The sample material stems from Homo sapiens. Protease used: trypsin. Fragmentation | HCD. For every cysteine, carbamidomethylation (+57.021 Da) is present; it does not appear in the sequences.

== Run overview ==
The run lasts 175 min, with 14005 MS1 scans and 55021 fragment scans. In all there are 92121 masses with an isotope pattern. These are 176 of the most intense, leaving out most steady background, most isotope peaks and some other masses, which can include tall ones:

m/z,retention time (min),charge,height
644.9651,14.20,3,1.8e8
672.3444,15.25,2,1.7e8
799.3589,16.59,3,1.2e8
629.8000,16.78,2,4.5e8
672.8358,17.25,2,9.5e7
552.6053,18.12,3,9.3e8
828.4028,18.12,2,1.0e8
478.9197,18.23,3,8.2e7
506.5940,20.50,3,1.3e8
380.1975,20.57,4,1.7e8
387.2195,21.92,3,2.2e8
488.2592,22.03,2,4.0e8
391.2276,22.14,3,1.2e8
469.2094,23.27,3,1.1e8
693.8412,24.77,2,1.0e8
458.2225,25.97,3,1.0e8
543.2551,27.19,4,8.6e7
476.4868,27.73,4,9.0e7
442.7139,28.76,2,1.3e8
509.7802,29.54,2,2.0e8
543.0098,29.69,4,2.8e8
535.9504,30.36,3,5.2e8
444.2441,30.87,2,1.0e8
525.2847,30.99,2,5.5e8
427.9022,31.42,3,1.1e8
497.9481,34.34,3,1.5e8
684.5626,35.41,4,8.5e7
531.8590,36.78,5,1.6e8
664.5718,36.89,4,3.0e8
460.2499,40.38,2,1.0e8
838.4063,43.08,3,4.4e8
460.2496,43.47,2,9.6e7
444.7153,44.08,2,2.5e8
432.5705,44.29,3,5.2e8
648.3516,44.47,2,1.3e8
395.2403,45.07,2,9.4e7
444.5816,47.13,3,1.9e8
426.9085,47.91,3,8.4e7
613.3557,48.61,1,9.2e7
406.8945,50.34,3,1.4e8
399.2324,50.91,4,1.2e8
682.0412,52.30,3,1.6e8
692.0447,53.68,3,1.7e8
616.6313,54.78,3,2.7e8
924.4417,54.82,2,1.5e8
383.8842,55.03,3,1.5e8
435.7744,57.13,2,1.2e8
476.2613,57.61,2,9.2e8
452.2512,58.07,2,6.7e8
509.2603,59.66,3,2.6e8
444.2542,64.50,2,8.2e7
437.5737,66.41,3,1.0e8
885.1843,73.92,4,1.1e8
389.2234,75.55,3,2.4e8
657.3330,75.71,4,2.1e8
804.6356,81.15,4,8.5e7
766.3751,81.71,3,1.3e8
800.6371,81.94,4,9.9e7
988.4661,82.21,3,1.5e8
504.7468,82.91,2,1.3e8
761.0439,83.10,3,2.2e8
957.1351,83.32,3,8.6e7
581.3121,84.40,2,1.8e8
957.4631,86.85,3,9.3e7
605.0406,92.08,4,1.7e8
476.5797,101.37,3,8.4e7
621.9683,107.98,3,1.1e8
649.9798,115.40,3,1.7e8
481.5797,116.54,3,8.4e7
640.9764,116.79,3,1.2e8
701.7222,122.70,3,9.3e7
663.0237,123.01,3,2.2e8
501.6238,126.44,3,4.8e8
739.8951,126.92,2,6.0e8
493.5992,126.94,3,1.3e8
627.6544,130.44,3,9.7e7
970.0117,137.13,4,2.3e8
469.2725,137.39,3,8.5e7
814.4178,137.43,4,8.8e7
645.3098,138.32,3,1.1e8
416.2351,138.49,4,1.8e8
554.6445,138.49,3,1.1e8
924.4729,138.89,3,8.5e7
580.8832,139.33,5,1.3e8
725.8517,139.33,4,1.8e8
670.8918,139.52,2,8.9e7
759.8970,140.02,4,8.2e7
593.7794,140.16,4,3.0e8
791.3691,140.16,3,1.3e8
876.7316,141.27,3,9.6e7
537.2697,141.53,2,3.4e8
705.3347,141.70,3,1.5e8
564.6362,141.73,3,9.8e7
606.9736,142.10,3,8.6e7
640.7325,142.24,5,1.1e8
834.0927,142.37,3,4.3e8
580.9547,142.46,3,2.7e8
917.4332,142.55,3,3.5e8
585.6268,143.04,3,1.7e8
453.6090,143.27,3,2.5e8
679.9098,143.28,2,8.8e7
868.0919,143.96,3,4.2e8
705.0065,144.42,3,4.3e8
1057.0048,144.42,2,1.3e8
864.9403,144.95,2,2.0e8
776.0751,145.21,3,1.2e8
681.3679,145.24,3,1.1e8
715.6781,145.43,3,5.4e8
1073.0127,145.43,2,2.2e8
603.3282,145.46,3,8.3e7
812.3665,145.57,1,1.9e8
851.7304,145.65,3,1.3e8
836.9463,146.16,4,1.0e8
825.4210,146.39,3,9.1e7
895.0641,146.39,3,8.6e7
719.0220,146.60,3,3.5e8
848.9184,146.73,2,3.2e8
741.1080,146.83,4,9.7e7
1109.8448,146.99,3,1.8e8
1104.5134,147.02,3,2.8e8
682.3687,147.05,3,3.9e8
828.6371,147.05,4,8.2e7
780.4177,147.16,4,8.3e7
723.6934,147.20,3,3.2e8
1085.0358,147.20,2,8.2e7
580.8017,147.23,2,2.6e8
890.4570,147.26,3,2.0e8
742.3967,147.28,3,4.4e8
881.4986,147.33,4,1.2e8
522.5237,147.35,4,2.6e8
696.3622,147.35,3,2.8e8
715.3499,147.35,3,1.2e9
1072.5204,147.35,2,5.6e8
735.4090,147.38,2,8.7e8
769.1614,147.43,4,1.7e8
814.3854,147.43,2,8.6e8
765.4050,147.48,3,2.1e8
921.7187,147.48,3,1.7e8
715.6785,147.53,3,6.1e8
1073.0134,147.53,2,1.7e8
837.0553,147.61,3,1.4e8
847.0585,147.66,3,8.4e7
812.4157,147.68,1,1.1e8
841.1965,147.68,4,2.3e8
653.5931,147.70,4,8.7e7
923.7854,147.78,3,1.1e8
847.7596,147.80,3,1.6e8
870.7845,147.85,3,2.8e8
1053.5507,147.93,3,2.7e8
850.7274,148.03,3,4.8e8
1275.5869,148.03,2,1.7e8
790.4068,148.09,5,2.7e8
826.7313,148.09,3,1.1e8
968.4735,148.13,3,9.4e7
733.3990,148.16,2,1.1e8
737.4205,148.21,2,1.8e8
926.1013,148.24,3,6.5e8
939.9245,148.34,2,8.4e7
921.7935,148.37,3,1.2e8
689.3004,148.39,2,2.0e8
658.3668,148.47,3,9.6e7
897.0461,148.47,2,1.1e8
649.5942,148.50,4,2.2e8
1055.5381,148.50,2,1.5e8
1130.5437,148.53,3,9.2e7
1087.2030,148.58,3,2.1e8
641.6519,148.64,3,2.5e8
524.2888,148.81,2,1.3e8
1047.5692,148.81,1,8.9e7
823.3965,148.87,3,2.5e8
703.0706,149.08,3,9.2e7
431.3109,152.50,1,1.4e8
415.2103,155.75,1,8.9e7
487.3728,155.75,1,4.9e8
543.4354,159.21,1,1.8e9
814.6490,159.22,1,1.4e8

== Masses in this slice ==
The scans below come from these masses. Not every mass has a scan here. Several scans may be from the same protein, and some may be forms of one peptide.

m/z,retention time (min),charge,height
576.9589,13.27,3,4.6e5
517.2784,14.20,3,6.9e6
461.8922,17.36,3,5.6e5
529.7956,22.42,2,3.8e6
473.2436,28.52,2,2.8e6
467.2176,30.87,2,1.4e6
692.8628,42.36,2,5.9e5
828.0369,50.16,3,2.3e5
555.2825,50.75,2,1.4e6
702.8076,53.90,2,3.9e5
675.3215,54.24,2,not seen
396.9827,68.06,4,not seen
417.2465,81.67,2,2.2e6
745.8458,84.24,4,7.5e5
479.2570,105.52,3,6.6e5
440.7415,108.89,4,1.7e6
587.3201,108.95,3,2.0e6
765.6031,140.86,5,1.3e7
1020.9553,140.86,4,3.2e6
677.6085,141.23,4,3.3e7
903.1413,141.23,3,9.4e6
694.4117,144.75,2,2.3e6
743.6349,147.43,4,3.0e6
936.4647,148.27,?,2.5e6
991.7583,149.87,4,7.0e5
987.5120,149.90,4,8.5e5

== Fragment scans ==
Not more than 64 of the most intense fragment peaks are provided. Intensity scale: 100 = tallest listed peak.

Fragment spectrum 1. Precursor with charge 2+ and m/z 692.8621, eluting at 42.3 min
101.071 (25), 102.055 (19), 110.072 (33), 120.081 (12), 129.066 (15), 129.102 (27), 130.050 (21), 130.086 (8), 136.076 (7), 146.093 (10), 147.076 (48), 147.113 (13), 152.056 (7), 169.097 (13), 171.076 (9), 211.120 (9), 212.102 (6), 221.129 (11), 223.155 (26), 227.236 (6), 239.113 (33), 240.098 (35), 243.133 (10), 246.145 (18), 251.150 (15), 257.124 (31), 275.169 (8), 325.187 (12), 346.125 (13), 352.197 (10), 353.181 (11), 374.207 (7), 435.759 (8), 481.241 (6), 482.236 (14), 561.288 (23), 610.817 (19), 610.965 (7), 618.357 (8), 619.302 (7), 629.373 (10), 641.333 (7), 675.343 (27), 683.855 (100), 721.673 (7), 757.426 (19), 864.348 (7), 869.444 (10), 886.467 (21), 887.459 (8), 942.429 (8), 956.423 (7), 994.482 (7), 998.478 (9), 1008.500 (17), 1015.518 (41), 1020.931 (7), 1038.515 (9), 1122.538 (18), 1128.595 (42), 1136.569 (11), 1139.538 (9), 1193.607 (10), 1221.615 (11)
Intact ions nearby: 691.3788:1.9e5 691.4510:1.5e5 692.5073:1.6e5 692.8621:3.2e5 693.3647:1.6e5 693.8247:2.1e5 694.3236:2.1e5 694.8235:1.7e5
Assignment: QQIEEQRVQVQ
Chance of being right: 99%
Next best: nothing close
From: Flotillin-1 (FLOT1, O75955)
Fragment ions: y1 +Q at 147.076 | y2 +V at 246.145 | y3 +Q at 374.207 | y5 +RV at 629.373 | y6 +Q at 757.426 | y7 +E at 886.467 | y8 +E at 1015.518 | y9 +I at 1128.595 | b2 +QQ at 257.124 | y1-H2O at 129.066 | y1-NH3 at 130.050 | y7-NH3 at 869.444 | y8-NH3 at 998.478 | b2-H2O at 239.113 | b2-NH3 at 240.098 | b3-H2O at 352.197 | b3-NH3 at 353.181 | b4-H2O at 481.241 | b8-NH3 at 994.482 | b9-H2O^2+ at 561.288 | b10-NH3 at 1221.615 | b10-H2O^2+ at 610.817 | a1 at 101.071 | prec-H2O^2+ at 683.855 | int. IE at 243.133 | E immonium at 102.055

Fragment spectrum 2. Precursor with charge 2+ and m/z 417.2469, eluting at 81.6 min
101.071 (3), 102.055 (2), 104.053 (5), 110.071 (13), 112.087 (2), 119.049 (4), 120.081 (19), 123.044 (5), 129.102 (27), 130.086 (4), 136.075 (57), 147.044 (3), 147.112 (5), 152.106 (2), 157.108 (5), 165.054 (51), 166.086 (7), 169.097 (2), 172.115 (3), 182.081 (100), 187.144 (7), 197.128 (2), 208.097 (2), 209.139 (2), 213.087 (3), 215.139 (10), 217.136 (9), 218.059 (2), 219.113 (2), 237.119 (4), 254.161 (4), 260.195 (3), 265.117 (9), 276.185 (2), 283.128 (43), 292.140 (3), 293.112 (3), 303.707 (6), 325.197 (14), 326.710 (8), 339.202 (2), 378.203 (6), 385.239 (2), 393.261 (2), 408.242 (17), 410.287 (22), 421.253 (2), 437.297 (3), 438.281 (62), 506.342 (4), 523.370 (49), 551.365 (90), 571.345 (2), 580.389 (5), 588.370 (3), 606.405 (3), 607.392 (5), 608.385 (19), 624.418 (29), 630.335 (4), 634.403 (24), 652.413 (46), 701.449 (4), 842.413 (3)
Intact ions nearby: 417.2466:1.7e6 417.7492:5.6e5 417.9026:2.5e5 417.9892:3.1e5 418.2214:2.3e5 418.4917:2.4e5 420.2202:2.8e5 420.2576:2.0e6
Assignment: RPAILTY
Chance of being right: 95%
Next best: nothing close
From: Protein NDRG2 (NDRG2, Q9UN36) (or a close relative)
Fragment ions: y1 +Y at 182.081 | y2 +T at 283.128 | b2 +RP at 254.161 | b3 +A at 325.197 | b4 +I at 438.281 | b5 +L at 551.365 | b5^2+ at 276.185 | b6 +T at 652.413 | b6^2+ at 326.710 | y2-H2O at 265.117 | y3-H2O at 378.203 | b4-NH3 at 421.253 | b6-H2O at 634.403 | a4 at 410.287 | a5 at 523.370 | a6 at 624.418 | prec-H2O^2+ at 408.242 | int. PA at 169.097 | int. LT-CO at 187.144 | int. LT-H2O at 197.128 | int. LT at 215.139 | R-NH3 immonium at 112.087 | Y immonium at 136.075

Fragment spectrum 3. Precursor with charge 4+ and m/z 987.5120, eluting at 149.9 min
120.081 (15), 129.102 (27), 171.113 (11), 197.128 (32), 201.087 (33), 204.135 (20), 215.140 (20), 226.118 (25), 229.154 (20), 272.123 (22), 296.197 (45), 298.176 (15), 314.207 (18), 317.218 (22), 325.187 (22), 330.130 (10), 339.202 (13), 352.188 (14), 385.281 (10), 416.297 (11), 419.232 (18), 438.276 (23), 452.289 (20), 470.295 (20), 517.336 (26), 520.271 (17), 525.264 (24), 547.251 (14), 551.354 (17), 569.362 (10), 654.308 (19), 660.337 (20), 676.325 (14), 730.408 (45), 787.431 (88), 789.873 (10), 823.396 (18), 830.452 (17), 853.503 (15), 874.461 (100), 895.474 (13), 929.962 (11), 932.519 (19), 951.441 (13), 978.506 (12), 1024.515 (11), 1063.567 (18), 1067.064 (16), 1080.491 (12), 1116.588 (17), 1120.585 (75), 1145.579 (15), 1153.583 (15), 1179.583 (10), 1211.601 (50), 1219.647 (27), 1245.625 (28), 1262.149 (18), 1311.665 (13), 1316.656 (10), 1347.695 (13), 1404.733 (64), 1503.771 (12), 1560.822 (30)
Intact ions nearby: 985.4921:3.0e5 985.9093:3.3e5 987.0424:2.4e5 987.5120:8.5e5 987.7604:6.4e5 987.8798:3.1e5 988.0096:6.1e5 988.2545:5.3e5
Assignment: AEAFQLYQEAAQLDMLLEKLPQVAEEISGPLTSANK picked at isotope +1
Chance of being right: 90%
Next best: nothing close
From: Flotillin-1 (FLOT1, O75955)
Fragment ions: y4 at 419.232 | y5 +T at 520.271 | y7 +PL at 730.408 | y8 +G at 787.431 | y9 +S at 874.461 | y11 +EI at 1116.588 | y12 +E at 1245.625 | y13 +A at 1316.656 | b2 +AE at 201.087 | b3 +A at 272.123 | b5 +FQ at 547.251 | b6 +L at 660.337 | b7 +Y at 823.396 | b8 +Q at 951.441 | b9 +E at 1080.491 | b20^2+ at 1153.583 | y1-H2O at 129.102 | y18-H2O^2+ at 932.519 | int. PQV at 325.187 | int. AEE at 330.130 | int. LPQ at 339.202 | int. PQVAE at 525.264 | int. PQVAEE at 654.308 | F immonium at 120.081

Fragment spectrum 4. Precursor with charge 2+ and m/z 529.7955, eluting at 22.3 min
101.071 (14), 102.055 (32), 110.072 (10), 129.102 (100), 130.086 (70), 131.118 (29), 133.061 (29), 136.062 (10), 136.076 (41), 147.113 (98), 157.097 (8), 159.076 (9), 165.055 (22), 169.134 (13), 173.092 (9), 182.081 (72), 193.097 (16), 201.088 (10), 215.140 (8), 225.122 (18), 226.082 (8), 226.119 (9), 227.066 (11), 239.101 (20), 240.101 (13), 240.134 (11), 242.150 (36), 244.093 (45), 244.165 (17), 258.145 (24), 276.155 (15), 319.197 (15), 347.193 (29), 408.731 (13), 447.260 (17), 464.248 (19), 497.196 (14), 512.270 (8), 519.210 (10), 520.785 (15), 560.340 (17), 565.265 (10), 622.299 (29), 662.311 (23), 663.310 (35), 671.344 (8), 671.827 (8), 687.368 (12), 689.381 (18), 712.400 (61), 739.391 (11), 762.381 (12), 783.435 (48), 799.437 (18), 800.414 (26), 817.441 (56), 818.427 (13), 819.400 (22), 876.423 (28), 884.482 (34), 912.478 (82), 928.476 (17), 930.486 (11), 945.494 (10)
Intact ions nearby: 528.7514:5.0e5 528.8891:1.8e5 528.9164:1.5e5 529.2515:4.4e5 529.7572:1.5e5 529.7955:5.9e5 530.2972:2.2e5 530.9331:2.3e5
Assignment: LERLAEAEK
Chance of being right: 90%
Next best: nothing close
From: Flotillin-1 (FLOT1, O75955)
Fragment ions: y1 +K at 147.113 | y2 +E at 276.155 | y3 +A at 347.193 | y7^2+ at 408.731 | y8 +E at 945.494 | b6 at 712.400 | b7 +A at 783.435 | b8 +E at 912.478 | y1-H2O at 129.102 | y1-NH3 at 130.086 | y2-H2O at 258.145 | y7-NH3 at 799.437 | y8-NH3 at 928.476 | y8-H2O^2+ at 464.248 | b2-H2O at 225.122 | a2 at 215.140 | a8 at 884.482 | prec-H2O^2+ at 520.785 | E immonium at 102.055

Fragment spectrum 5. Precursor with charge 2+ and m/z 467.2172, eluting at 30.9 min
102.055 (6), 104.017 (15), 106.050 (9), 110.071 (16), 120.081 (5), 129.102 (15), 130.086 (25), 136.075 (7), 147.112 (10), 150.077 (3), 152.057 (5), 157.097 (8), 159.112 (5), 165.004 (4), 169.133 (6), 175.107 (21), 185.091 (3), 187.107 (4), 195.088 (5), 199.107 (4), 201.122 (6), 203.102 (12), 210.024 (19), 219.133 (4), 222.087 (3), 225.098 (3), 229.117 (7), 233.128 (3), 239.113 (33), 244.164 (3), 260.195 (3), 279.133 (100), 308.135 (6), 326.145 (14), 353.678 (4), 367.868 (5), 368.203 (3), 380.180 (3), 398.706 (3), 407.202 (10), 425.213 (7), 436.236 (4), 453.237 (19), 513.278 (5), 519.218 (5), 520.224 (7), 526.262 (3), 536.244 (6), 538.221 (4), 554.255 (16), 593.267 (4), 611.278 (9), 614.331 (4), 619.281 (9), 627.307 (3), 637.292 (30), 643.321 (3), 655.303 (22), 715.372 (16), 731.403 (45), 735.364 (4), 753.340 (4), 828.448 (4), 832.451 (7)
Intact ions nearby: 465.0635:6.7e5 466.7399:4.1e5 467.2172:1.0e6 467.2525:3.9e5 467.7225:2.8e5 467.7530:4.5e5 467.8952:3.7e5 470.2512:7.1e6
Assignment: THSVETPY
Chance of being right: 98%
Next best: nothing close
From: Protein NDRG2 (NDRG2, Q9UN36)
Fragment ions: y2 +PY at 279.133 | y3 +T at 380.180 | b2 +TH at 239.113 | b3 +S at 326.145 | b4 +V at 425.213 | b5 +E at 554.255 | b6 +T at 655.303 | b3-H2O at 308.135 | b4-H2O at 407.202 | b5-H2O at 536.244 | b6-H2O at 637.292 | a5 at 526.262 | a6 at 627.307 | int. SV-CO at 159.112 | int. SV at 187.107 | int. TP at 199.107 | int. VE-CO at 201.122 | int. HS at 225.098 | int. VE at 229.117 | E immonium at 102.055 | H immonium at 110.071 | Y immonium at 136.075

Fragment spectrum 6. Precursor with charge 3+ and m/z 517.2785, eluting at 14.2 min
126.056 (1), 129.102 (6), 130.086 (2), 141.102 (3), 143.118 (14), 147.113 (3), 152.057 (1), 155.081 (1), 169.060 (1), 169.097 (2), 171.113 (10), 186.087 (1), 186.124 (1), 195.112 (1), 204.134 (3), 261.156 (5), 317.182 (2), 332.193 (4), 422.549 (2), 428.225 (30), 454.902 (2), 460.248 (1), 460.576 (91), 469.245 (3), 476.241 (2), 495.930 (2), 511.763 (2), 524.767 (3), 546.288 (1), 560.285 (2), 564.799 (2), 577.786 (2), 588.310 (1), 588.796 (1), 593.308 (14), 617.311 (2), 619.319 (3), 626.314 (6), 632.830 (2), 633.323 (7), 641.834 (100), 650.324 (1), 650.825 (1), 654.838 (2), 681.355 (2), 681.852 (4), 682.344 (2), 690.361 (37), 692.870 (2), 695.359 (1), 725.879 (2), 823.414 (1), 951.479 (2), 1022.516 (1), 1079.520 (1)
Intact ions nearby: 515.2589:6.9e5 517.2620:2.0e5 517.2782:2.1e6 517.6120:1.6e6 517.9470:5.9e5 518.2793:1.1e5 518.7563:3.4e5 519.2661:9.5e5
Assignment: VAPPGARQGQQQAGGK
Chance of being right: 99%
Next best: nothing close
From: Heterogeneous nuclear ribonucleoprotein U (HNRNPU, Q00839)
Fragment ions: y1 +K at 147.113 | y2 +G at 204.134 | y3 +G at 261.156 | y4 +A at 332.193 | y5 +Q at 460.248 | y6 +Q at 588.310 | y11^2+ at 564.799 | y12^2+ +G at 593.308 | y13^2+ +P at 641.834 | y13^3+ at 428.225 | y14^2+ +P at 690.361 | y14^3+ at 460.576 | y15^2+ +A at 725.879 | b2 +VA at 171.113 | y1-H2O at 129.102 | y1-NH3 at 130.086 | y2-H2O at 186.124 | y13-NH3^2+ at 633.323 | y14-NH3^2+ at 681.852 | a2 at 143.118 | int. AP-CO at 141.102 | int. PG at 155.081 | int. AP at 169.097 | int. QG at 186.087 | int. PP at 195.112

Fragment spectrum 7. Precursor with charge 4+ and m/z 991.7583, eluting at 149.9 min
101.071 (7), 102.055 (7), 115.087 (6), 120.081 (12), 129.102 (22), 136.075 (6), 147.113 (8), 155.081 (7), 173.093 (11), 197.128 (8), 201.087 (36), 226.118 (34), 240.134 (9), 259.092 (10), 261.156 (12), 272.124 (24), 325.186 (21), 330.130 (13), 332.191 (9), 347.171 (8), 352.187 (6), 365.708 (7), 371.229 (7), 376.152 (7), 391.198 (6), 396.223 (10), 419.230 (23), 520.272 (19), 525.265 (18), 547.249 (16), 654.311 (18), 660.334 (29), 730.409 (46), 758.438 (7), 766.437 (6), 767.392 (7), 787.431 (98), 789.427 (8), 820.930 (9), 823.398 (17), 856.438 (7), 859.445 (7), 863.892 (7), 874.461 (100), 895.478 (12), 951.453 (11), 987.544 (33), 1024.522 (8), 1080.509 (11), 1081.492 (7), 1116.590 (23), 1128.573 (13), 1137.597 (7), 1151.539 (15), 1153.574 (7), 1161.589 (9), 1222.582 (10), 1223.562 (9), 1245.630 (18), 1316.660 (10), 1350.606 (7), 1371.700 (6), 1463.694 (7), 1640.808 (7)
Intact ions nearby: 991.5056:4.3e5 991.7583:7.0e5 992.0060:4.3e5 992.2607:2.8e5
Assignment: AEAFQLYQEAAQLDM(ox)LLEKLPQVAEEISGPLTSANK picked at isotope +2
Chance of being right: 98%
Next best: nothing close
From: Flotillin-1 (FLOT1, O75955)
Fragment ions: y1 +K at 147.113 | y2 +N at 261.156 | y3 +A at 332.191 | y5 +TS at 520.272 | y7 +PL at 730.409 | y7^2+ at 365.708 | y8 +G at 787.431 | y9 +S at 874.461 | y10 +I at 987.544 | y11 +E at 1116.590 | y12 +E at 1245.630 | y13 +A at 1316.660 | y16^2+ +PQV at 820.930 | b2 +AE at 201.087 | b3 +A at 272.124 | b5 +FQ at 547.249 | b6 +L at 660.334 | b7 +Y at 823.398 | b8 +Q at 951.453 | b9 +E at 1080.509 | b10 +A at 1151.539 | b11 +A at 1222.582 | b20^2+ at 1161.589 | y1-H2O at 129.102 | a2 at 173.093 | int. GP at 155.081 | int. PQ at 226.118 | int. EE at 259.092 | int. PQV at 325.186 | int. AEE at 330.130 | int. AFQ at 347.171 | int. LEK at 371.229 | int. LDM(ox) at 376.152 | int. PQVA at 396.223 | int. PQVAE at 525.265 | int. PQVAEE at 654.311 | Q immonium at 101.071 | E immonium at 102.055 | F immonium at 120.081 | Y immonium at 136.075

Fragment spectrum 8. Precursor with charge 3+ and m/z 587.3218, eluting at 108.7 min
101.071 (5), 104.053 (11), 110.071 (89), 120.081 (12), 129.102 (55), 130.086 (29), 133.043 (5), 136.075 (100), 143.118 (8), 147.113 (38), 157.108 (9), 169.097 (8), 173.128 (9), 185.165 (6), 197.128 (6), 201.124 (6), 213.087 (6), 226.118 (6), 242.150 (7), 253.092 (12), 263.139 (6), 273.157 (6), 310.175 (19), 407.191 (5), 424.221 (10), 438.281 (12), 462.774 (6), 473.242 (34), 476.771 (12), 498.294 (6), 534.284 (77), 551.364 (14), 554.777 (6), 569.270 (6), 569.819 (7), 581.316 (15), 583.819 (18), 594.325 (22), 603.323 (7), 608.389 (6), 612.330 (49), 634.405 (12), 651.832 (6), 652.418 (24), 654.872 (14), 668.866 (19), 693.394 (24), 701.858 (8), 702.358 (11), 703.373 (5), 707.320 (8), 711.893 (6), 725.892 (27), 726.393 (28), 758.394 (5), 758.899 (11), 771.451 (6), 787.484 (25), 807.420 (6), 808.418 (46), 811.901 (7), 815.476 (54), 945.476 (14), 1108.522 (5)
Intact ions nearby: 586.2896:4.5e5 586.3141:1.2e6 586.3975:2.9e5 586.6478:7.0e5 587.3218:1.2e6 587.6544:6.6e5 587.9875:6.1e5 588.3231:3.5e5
Relative to scan 2, the neutral mass is about 926.46 Da heavier. Shared peaks include scan 2's b4, b5 and b6.
Assignment: RPAILTYHDVGLNYK
Chance of being right: 99%
Next best: nothing close
From: Protein NDRG2 (NDRG2, Q9UN36)
Fragment ions: y1 +K at 147.113 | y2 +Y at 310.175 | y3 +N at 424.221 | y5 +GL at 594.325 | y6 +V at 693.394 | y7 +D at 808.418 | y8 +H at 945.476 | y8^2+ at 473.242 | y9^2+ +Y at 554.777 | b4 at 438.281 | b5 +L at 551.364 | b6 +T at 652.418 | b7 +Y at 815.476 | b8^2+ +H at 476.771 | b9^2+ +D at 534.284 | b10^2+ +V at 583.819 | b11^2+ +G at 612.330 | b12^2+ +L at 668.866 | b13^2+ +N at 725.892 | b14^2+ +Y at 807.420 | y1-H2O at 129.102 | y1-NH3 at 130.086 | y3-NH3 at 407.191 | b6-H2O at 634.405 | b11-H2O^2+ at 603.323 | a7 at 787.484 | prec-H2O^3+ at 581.316 | int. PA at 169.097 | int. HD at 253.092 | H immonium at 110.071 | Y immonium at 136.075 | b13^2+ M+1 at 726.393

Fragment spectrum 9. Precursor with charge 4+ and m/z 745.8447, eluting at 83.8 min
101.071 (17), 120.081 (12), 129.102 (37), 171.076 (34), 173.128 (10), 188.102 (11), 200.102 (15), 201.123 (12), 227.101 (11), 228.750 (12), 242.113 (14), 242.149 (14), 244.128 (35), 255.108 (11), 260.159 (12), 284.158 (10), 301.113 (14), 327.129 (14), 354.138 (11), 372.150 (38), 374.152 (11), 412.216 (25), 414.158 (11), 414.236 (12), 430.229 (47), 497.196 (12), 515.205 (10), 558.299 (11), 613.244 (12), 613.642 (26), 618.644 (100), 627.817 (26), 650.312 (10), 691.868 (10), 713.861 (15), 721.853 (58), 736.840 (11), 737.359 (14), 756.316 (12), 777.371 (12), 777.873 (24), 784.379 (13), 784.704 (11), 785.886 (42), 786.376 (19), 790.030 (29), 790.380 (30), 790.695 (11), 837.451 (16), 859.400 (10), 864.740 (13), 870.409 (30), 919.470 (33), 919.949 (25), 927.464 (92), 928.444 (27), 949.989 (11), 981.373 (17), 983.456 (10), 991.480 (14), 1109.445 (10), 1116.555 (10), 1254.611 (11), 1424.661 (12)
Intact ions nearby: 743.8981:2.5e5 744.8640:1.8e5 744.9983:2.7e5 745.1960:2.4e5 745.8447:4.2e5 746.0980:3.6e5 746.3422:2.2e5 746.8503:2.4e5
Assignment: none found

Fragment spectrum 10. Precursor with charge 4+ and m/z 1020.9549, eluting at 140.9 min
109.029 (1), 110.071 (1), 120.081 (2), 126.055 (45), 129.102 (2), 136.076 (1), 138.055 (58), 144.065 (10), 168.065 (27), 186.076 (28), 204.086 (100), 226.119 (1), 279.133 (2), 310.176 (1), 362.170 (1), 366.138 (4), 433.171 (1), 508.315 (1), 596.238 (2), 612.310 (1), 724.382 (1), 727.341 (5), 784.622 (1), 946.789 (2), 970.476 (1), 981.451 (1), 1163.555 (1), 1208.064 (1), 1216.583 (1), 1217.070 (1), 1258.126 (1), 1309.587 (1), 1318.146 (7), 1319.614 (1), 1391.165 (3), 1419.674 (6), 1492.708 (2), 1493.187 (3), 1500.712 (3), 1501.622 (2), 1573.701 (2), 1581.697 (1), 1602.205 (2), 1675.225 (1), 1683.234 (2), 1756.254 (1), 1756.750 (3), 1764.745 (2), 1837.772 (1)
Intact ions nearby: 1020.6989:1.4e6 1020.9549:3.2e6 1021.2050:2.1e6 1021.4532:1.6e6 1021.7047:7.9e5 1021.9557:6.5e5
Assignment: DFVLHDPEARWIN(HexNAc5Hex3Fuc1)DTDVVYK picked at isotope +1
Chance of being right: 90%
Next best: nothing close
From: Inactive dipeptidyl peptidase 10 (DPP10, Q8N608)
Fragment ions: y2 +YK at 310.176 | y4 +VV at 508.315 | y6 +TD at 724.382 | b3 +DFV at 362.170 | b5 +LH at 612.310 | b6 +D at 727.341 | y1-H2O at 129.102 | y16-H2O^2+ at 970.476 | b10-NH3 at 1163.555 | HexNAc fragment oxonium at 138.055 | HexNAc fragment oxonium at 144.065 | HexNAc-2H2O oxonium at 168.065 | HexNAc-H2O oxonium at 186.076 | HexNAc oxonium at 204.086 | HexHexNAc oxonium at 366.138 | Y2^3+ at 946.789 | Y0^2+ at 1216.583 | Y1^2+ at 1318.146 | Y1+Fuc^2+ at 1391.165 | Y2^2+ at 1419.674 | Y2+Fuc^2+ at 1492.708 | Y3^2+ at 1500.712 | H immonium at 110.071 | F immonium at 120.081 | Y immonium at 136.076

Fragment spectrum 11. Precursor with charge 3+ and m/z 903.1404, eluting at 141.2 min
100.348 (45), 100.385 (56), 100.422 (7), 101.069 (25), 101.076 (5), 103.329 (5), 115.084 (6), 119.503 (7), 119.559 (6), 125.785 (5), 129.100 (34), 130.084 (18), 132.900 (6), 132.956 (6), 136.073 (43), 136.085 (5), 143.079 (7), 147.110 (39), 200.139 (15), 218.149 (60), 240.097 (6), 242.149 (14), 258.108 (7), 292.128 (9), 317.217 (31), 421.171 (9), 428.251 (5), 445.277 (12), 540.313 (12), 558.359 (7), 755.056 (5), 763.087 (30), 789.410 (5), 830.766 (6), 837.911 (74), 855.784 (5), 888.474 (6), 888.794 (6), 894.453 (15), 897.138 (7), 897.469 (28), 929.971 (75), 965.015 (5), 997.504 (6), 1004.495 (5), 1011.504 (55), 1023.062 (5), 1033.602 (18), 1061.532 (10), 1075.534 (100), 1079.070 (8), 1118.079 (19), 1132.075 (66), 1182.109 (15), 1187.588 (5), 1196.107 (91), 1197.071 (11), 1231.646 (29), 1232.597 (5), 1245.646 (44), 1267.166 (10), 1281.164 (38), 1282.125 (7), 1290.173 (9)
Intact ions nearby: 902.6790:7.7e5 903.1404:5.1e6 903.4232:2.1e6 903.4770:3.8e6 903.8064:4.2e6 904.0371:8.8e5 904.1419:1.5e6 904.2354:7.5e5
Assignment: AAYDIEVNTRRAQADLAYQLQVAK
Chance of being right: 99%
Next best: nothing close
From: Flotillin-1 (FLOT1, O75955)
Fragment ions: y1 +K at 147.110 | y2 +A at 218.149 | y3 +V at 317.217 | y4 +Q at 445.277 | y5 +L at 558.359 | y9 at 1033.602 | y18^2+ at 1023.062 | y22^3+ at 855.784 | b2 +AA at 143.079 | b4 +YD at 421.171 | b15^2+ at 837.911 | b16^2+ +L at 894.453 | b17^2+ +A at 929.971 | b18^2+ +Y at 1011.504 | b19^2+ +Q at 1075.534 | b20^2+ +L at 1132.075 | b21^2+ +Q at 1196.107 | b22^2+ +V at 1245.646 | b23^2+ +A at 1281.164 | y2-H2O at 200.139 | y4-NH3 at 428.251 | y17-NH3^2+ at 965.015 | y19-NH3^2+ at 1079.070 | b21-NH3^2+ at 1187.588 | prec-H2O^3+ at 897.138 | prec-NH3^3+ at 897.469 | int. QL at 242.149 | int. YQ at 292.128 | Y immonium at 136.073

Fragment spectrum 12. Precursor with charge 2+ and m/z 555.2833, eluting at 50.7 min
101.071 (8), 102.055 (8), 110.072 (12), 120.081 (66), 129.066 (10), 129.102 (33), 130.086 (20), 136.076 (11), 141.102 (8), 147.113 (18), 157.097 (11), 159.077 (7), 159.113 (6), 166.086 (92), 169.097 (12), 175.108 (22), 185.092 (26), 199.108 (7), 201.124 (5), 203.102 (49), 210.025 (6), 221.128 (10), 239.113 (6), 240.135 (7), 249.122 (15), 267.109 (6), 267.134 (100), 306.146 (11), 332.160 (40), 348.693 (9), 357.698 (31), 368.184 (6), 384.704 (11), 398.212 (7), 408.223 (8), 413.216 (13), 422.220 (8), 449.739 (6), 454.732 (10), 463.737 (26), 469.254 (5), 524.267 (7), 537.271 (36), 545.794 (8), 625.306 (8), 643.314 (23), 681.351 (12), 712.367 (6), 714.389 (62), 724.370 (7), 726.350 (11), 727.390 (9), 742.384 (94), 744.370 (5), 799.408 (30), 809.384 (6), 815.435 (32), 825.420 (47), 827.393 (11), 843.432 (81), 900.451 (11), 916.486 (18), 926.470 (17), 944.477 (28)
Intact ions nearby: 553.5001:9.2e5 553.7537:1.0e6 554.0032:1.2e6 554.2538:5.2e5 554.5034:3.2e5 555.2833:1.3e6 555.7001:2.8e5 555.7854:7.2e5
Assignment: GPSRASSVTTF
Chance of being right: 99%
Next best: nothing close
From: Cysteine-rich protein 2 (CRIP2, P52943)
Fragment ions: y1 +F at 166.086 | y2 +T at 267.134 | y3 +T at 368.184 | b4 at 398.212 | b5 +A at 469.254 | b7 +SS at 643.314 | b8 +V at 742.384 | b9 +T at 843.432 | b9^2+ at 422.220 | b10 +T at 944.477 | y2-H2O at 249.122 | b7-H2O at 625.306 | b8-H2O at 724.370 | b9-H2O at 825.420 | b9-H2O^2+ at 413.216 | b10-H2O at 926.470 | b10-H2O^2+ at 463.737 | a8 at 714.389 | a9 at 815.435 | a10 at 916.486 | int. PS-CO at 157.097 | int. AS at 159.077 | int. TT-CO at 175.108 | int. PS at 185.092 | int. VT at 201.124 | int. TT at 203.102 | F immonium at 120.081

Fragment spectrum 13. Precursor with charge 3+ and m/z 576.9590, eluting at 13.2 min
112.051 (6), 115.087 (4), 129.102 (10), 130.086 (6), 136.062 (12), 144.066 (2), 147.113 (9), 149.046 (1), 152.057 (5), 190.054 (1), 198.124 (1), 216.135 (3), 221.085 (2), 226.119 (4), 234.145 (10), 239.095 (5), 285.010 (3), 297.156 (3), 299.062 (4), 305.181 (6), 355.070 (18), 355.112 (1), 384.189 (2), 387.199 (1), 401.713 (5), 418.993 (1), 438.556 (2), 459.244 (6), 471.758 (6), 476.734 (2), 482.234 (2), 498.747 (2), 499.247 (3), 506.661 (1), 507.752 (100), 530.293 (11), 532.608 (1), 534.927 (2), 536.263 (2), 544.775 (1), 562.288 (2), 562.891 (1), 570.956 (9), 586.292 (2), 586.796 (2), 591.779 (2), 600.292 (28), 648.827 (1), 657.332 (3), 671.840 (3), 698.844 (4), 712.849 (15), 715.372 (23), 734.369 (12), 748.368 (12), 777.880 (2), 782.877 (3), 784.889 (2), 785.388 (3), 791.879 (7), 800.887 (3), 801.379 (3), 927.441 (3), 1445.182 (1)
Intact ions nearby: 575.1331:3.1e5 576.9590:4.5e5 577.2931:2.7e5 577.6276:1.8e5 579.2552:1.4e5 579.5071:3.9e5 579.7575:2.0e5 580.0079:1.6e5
Assignment: unassigned

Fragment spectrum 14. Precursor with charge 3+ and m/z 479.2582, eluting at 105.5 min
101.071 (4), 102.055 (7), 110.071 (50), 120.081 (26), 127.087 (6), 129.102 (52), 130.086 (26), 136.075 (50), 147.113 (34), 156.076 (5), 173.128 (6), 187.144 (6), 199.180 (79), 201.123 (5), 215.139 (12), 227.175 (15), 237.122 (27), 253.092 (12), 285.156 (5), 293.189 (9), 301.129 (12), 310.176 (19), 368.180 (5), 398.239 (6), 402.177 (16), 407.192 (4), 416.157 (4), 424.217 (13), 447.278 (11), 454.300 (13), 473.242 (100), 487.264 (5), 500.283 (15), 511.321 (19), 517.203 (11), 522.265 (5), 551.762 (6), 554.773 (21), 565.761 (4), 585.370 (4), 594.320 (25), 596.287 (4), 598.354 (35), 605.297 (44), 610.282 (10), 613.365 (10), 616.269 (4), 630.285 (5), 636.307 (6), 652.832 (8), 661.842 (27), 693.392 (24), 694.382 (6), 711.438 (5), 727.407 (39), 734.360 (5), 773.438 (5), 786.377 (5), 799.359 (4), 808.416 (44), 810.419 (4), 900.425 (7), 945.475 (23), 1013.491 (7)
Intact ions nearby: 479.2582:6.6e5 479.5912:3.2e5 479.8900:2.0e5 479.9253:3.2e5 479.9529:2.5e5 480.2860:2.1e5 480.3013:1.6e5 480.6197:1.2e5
Relative to scan 8, the neutral mass is about 324.19 Da lighter. Shared peaks include that scan's y2, y3, y5, y6, y7, y8, y8^2+ and y9^2+. Moved by the same mass: that scan's b5 to 227.175 (b2 here).
Assignment: ILTYHDVGLNYK
Chance of being right: 99%
Next best: nothing close
From: Protein NDRG2 (NDRG2, Q9UN36)
Fragment ions: y1 +K at 147.113 | y2 +Y at 310.176 | y3 +N at 424.217 | y5 +GL at 594.320 | y6 +V at 693.392 | y7 +D at 808.416 | y8 +H at 945.475 | y8^2+ at 473.242 | y9^2+ +Y at 554.773 | y10^2+ +T at 605.297 | y11^2+ +L at 661.842 | b2 +IL at 227.175 | y1-H2O at 129.102 | y1-NH3 at 130.086 | y3-NH3 at 407.192 | y10-H2O^2+ at 596.287 | y11-H2O^2+ at 652.832 | a2 at 199.180 | int. LT-CO at 187.144 | int. LT at 215.139 | int. HD at 253.092 | int. GLN at 285.156 | int. YH at 301.129 | int. TYH at 402.177 | int. YHD at 416.157 | int. TYHD at 517.203 | H immonium at 110.071 | Y immonium at 136.075

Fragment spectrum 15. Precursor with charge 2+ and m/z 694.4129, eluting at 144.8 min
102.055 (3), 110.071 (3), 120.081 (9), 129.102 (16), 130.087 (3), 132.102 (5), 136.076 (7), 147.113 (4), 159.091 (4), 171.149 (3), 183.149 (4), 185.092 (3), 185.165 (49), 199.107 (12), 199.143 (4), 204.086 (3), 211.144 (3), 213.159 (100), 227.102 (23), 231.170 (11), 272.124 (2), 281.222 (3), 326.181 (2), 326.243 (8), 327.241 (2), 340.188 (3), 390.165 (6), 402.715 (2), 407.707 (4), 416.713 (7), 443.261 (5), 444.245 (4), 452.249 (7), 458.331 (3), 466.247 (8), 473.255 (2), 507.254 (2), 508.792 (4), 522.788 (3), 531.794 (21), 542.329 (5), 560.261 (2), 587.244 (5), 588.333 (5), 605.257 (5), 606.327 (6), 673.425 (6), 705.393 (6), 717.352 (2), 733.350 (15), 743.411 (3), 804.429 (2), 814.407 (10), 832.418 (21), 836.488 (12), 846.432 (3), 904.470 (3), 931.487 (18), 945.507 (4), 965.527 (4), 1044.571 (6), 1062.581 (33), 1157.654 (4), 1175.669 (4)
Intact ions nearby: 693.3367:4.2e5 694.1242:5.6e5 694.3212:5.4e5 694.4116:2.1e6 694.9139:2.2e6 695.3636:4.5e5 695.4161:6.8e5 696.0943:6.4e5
Assignment: VLLPEYGGTKVVL
Chance of being right: 99%
Next best: nothing close
From: 10 kDa heat shock protein, mitochondrial (HSPE1, P61604)
Fragment ions: y1 +L at 132.102 | y2 +V at 231.170 | y4 +KV at 458.331 | y7 +GGT at 673.425 | y8 +Y at 836.488 | y9 +E at 965.527 | y10 +P at 1062.581 | y10^2+ at 531.794 | y11 +L at 1175.669 | y11^2+ at 588.333 | b2 +VL at 213.159 | b3 +L at 326.243 | b11 at 1157.654 | y10-H2O at 1044.571 | y10-H2O^2+ at 522.788 | a2 at 185.165 | int. VV-CO at 171.149 | int. LP-CO at 183.149 | int. PE-CO at 199.107 | int. VV at 199.143 | int. LP at 211.144 | int. PE at 227.102 | int. KVV at 327.241 | int. LPE at 340.188 | int. PEY at 390.165 | int. PEYGGT at 605.257 | E immonium at 102.055 | Y immonium at 136.076

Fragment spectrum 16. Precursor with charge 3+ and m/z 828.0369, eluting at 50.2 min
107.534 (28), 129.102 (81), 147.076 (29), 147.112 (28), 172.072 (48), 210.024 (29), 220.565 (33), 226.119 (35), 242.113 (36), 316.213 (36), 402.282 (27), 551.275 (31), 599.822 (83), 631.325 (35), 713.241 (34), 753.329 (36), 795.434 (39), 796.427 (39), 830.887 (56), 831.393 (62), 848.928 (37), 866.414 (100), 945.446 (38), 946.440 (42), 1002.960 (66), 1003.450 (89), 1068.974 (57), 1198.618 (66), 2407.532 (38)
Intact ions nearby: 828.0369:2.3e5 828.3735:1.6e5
Assignment: GNSSMDSAAGCSGTPPICRQAQTK picked at isotope +1
Chance of being right: 90%
Next best: nothing close
From: Neurofibromin (NF1, P21359)
Fragment ions: y1 +K at 147.112 | y10 at 1198.618 | y10^2+ at 599.822 | y15^2+ at 830.887 | y16^2+ +A at 866.414 | y18^2+ +SA at 945.446 | y19^2+ +D at 1002.960 | b2 +GN at 172.072 | y1-H2O at 129.102 | y15^2+ M+1 at 831.393

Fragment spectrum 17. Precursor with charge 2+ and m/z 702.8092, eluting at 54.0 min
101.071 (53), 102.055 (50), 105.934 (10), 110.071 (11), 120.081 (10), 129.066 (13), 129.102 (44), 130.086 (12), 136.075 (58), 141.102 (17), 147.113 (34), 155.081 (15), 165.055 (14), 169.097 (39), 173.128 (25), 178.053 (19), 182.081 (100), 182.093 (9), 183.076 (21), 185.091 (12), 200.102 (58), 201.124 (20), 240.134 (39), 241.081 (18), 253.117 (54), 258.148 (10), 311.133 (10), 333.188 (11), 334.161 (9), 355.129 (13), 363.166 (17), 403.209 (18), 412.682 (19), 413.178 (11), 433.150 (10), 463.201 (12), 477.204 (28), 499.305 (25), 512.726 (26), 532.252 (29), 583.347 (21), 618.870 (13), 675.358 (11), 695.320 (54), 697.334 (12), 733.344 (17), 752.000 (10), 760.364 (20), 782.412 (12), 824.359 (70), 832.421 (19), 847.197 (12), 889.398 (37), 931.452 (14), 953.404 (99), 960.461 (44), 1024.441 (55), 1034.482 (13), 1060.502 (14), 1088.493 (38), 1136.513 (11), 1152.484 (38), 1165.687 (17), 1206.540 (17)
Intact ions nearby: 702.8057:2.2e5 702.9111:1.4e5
Assignment: RM(ox)VEYEEAQAY
Chance of being right: 99%
Next best: nothing close
From: Ras-related protein Rab-5B (RAB5B, P61020)
Fragment ions: y1 +Y at 182.081 | y2 +A at 253.117 | b3 +RM(ox)V at 403.209 | b4 +E at 532.252 | b5 +Y at 695.320 | b6 +E at 824.359 | b6^2+ at 412.682 | b7 +E at 953.404 | b7^2+ at 477.204 | b8 +A at 1024.441 | b8^2+ at 512.726 | b9 +Q at 1152.484 | y3-H2O at 363.166 | b6-CH4SO at 760.364 | b7-CH4SO at 889.398 | b9-CH4SO at 1088.493 | Q immonium at 101.071 | E immonium at 102.055 | Y immonium at 136.075

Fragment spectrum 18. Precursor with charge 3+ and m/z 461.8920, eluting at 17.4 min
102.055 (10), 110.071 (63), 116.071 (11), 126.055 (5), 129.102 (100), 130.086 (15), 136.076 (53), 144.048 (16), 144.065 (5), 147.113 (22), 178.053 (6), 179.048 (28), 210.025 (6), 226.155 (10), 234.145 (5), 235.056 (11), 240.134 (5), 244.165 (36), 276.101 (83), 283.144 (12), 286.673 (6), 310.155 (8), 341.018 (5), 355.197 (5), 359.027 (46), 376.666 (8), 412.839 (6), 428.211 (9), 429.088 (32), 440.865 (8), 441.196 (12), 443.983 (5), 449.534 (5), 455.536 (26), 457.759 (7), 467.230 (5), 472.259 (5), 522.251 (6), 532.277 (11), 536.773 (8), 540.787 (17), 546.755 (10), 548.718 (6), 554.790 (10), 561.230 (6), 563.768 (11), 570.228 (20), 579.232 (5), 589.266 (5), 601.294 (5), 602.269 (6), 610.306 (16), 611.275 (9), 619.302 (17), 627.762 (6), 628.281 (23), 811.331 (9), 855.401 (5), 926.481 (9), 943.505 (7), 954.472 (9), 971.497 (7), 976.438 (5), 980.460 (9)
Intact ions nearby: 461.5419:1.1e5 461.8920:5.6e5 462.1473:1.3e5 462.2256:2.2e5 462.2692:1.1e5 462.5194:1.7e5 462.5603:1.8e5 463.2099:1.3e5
Assignment: KEIRACNVHPC
Chance of being right: 99%
Next best: nothing close
From: Spondin-1 (SPON1, Q9HCB6)
Fragment ions: y1 +C at 179.048 | y2 +P at 276.101 | y9^2+ at 563.768 | y10^2+ +E at 628.281 | b8 at 971.497 | b9^2+ +H at 554.790 | b2-H2O at 240.134 | b7-NH3 at 855.401 | b7-NH3^2+ at 428.211 | b8-NH3 at 954.472 | E immonium at 102.055 | H immonium at 110.071

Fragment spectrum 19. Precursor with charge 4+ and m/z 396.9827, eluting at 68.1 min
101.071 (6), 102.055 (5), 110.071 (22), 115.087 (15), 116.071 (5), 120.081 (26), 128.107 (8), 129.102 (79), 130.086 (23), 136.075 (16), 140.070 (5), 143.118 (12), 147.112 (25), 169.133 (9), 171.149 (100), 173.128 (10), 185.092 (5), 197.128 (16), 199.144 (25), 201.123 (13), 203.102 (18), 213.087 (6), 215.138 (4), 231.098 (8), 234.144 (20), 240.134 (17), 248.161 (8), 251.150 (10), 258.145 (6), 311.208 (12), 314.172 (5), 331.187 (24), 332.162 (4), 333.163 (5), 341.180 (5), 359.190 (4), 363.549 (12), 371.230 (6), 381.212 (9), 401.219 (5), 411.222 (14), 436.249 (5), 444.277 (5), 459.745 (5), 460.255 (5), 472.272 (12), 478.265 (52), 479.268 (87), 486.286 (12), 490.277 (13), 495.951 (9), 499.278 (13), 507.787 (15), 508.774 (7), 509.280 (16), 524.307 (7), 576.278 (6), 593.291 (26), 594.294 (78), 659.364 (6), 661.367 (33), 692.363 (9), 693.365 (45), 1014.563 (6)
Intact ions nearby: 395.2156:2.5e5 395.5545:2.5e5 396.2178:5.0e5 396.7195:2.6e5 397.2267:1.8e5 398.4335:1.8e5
Assignment: VTEKIPVR(cit)HLYTK
Chance of being right: 90%
Next best: nothing close
From: Heterogeneous nuclear ribonucleoprotein U (HNRNPU, Q00839)
Fragment ions: y1 +K at 147.112 | y2 +T at 248.161 | y3 +Y at 411.222 | y4 +L at 524.307 | y5 +H at 661.367 | y5^2+ at 331.187 | y8 +PVR(cit) at 1014.563 | y8^2+ at 507.787 | y12^3+ at 495.951 | b2 +VT at 201.123 | y1-H2O at 129.102 | y1-NH3 at 130.086 | y2-NH3^2+ at 116.071 | y6-NH3^2+ at 401.219 | y8-NH3^2+ at 499.278 | a2 at 173.128 | int. TEK-H2O at 341.180 | int. TEK at 359.190 | int. EKI at 371.230 | int. TEKI at 472.272 | E immonium at 102.055 | H immonium at 110.071 | Y immonium at 136.075

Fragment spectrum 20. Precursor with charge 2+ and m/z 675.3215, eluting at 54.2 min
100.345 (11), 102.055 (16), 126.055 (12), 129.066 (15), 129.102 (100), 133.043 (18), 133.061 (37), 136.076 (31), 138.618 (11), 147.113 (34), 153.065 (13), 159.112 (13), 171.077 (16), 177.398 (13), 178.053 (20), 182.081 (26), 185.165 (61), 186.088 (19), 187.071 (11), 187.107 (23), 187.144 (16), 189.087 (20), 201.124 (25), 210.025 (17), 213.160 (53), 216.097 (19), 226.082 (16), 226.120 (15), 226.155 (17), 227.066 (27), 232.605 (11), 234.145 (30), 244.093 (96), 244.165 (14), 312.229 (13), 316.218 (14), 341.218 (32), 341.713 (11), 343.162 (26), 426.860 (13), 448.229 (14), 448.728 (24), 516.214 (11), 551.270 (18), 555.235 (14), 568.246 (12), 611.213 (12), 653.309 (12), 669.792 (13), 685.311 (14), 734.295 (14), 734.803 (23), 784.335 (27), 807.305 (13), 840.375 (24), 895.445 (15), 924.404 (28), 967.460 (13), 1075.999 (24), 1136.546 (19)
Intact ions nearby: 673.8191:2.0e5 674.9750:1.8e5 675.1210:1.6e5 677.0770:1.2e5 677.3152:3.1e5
Assignment: none found

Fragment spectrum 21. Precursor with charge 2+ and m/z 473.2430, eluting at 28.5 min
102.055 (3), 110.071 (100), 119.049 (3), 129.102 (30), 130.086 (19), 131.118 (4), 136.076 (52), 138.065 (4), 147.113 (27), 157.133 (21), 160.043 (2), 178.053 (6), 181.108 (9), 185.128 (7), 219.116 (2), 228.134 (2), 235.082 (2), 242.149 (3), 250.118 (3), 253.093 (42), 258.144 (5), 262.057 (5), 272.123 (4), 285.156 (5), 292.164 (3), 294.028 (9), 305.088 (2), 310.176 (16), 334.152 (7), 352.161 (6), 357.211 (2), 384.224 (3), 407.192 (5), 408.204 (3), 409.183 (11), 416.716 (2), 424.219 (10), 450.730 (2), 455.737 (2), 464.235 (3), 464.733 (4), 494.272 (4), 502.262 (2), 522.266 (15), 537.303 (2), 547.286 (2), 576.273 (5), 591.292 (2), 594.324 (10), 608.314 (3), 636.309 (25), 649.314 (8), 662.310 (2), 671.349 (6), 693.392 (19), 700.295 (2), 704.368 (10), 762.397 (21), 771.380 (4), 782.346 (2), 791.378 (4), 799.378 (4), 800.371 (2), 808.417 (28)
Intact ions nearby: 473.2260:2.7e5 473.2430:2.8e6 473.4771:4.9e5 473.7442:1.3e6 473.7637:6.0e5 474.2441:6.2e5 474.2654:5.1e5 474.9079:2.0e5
Against scan 14, this peptide measures about 490.28 Da lighter. The peaks in common include scan 14's y1, y2, y3, y5, y6 and y7.
Assignment: HDVGLNYK
Chance of being right: 99%
Next best: nothing close
From: Protein NDRG2 (NDRG2, Q9UN36)
Fragment ions: y1 +K at 147.113 | y2 +Y at 310.176 | y3 +N at 424.219 | y4 +L at 537.303 | y5 +G at 594.324 | y6 +V at 693.392 | y7 +D at 808.417 | b2 +HD at 253.093 | b3 +V at 352.161 | b4 +G at 409.183 | b5 +L at 522.266 | b6 +N at 636.309 | b7 +Y at 799.378 | y1-H2O at 129.102 | y1-NH3 at 130.086 | y2-H2O at 292.164 | y3-NH3 at 407.192 | b2-H2O at 235.082 | b3-H2O at 334.152 | b7-NH3 at 782.346 | a5 at 494.272 | a6 at 608.314 | a7 at 771.380 | prec-H2O^2+ at 464.235 | prec-NH3^2+ at 464.733 | int. LN at 228.134 | int. DVG at 272.123 | int. GLN at 285.156 | int. VGLN at 384.224 | H immonium at 110.071 | Y immonium at 136.076

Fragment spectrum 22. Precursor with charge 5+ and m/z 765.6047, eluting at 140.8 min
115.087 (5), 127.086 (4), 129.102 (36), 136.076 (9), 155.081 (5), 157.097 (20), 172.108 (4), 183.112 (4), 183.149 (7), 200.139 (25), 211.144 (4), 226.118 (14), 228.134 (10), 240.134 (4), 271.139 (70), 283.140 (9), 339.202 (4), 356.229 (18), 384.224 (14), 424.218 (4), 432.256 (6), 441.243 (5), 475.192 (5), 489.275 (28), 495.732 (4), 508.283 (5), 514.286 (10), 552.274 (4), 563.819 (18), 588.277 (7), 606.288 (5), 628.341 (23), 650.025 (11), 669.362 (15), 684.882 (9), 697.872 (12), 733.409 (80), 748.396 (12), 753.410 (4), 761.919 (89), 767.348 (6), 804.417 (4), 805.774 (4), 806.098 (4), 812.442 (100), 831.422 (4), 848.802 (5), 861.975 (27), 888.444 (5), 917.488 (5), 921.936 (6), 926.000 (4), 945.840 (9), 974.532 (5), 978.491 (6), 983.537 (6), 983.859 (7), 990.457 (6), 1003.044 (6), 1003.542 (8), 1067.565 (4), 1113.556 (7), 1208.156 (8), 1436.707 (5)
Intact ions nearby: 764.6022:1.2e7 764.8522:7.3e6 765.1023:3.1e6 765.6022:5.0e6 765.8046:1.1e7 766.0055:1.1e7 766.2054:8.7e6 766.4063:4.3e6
Assignment: GVNIGGAGSYIYEKPLAEGPQVTGPIEVPAARAEERK
Chance of being right: 99%
Next best: nothing close
From: Cysteine-rich protein 2 (CRIP2, P52943)
Fragment ions: y3 +ERK at 432.256 | y9^2+ at 514.286 | y10^2+ +V at 563.819 | y11^2+ +E at 628.341 | y12^2+ +I at 684.882 | y13^2+ +P at 733.409 | y13^3+ at 489.275 | y14^2+ +G at 761.919 | y14^3+ at 508.283 | y15^2+ +T at 812.442 | y16^2+ +V at 861.975 | y17^2+ +Q at 926.000 | y18^2+ +P at 974.532 | y18^3+ at 650.025 | y19^2+ +G at 1003.044 | y20^2+ +E at 1067.565 | y23^2+ +PLA at 1208.156 | y23^3+ at 805.774 | y26^3+ +YEK at 945.840 | y27^3+ +I at 983.537 | b2 +GV at 157.097 | b3 +N at 271.139 | b4 +I at 384.224 | b5 +G at 441.243 | y14-NH3^2+ at 753.410 | y17-NH3^2+ at 917.488 | b5-NH3 at 424.218 | b7-NH3 at 552.274 | b20-H2O^2+ at 978.491 | a2 at 129.102 | a4 at 356.229 | int. GP-CO at 127.086 | int. GP at 155.081 | int. PL-CO at 183.149 | int. NI-CO at 200.139 | int. PL at 211.144 | int. PQ at 226.118 | int. NI at 228.134 | int. PAA at 240.134 | int. GPQ at 283.140 | int. VPAA at 339.202 | Y immonium at 136.076 | y19^2+ M+1 at 1003.542

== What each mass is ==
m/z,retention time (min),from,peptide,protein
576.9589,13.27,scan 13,unassigned,-
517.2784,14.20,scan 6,VAPPGARQGQQQAGGK,HNRNPU
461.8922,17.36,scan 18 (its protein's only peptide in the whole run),KEIRACNVHPC,SPON1 (rests on one peptide)
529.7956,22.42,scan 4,LERLAEAEK,FLOT1
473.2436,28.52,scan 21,HDVGLNYK,NDRG2
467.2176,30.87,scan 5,THSVETPY,NDRG2
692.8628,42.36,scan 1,QQIEEQRVQVQ,FLOT1
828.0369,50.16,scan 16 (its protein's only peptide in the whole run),GNSSMDSAAGCSGTPPICRQAQTK picked at isotope +1,NF1 (rests on one peptide)
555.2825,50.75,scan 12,GPSRASSVTTF,CRIP2
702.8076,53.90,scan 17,RM(ox)VEYEEAQAY,RAB5B
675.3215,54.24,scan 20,unassigned,-
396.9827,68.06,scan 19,VTEKIPVR(cit)HLYTK,HNRNPU
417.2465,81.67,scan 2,RPAILTY,NDRG2 (or a close relative)
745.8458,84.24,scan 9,unassigned,-
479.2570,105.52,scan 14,ILTYHDVGLNYK,NDRG2
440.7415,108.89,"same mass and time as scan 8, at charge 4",RPAILTYHDVGLNYK,NDRG2
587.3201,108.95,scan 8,RPAILTYHDVGLNYK,NDRG2
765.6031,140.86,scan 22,GVNIGGAGSYIYEKPLAEGPQVTGPIEVPAARAEERK,CRIP2
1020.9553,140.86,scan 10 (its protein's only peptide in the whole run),DFVLHDPEARWIN(HexNAc5Hex3Fuc1)DTDVVYK picked at isotope +1,DPP10 (rests on one peptide)
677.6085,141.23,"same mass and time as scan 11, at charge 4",AAYDIEVNTRRAQADLAYQLQVAK,FLOT1
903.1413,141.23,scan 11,AAYDIEVNTRRAQADLAYQLQVAK,FLOT1
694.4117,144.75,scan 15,VLLPEYGGTKVVL,HSPE1
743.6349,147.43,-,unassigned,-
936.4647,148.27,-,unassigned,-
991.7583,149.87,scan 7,AEAFQLYQEAAQLDM(ox)LLEKLPQVAEEISGPLTSANK picked at isotope +2,FLOT1
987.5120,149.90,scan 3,AEAFQLYQEAAQLDMLLEKLPQVAEEISGPLTSANK picked at isotope +1,FLOT1

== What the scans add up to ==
- Scans 1, 3, 4, 7 and 11: 4 peptides of Flotillin-1 (FLOT1, O75955). These scans cover residues 221-244, 247-257, 294-302 and 342-377 of its 427 residues.
- Scans 2, 5, 8, 14 and 21: 5 peptides of Protein NDRG2 (NDRG2, Q9UN36). These scans cover residues 40-47 and 62-76 of its 371 residues. 1 of the peptides could also come from a close relative.
- Scans 6 and 19: 2 peptides of Heterogeneous nuclear ribonucleoprotein U (HNRNPU, Q00839). These scans cover residues 198-213 and 340-352 of its 825 residues.
- Scans 12 and 22: 2 peptides of Cysteine-rich protein 2 (CRIP2, P52943). These scans cover residues 66-102 and 109-119 of its 208 residues.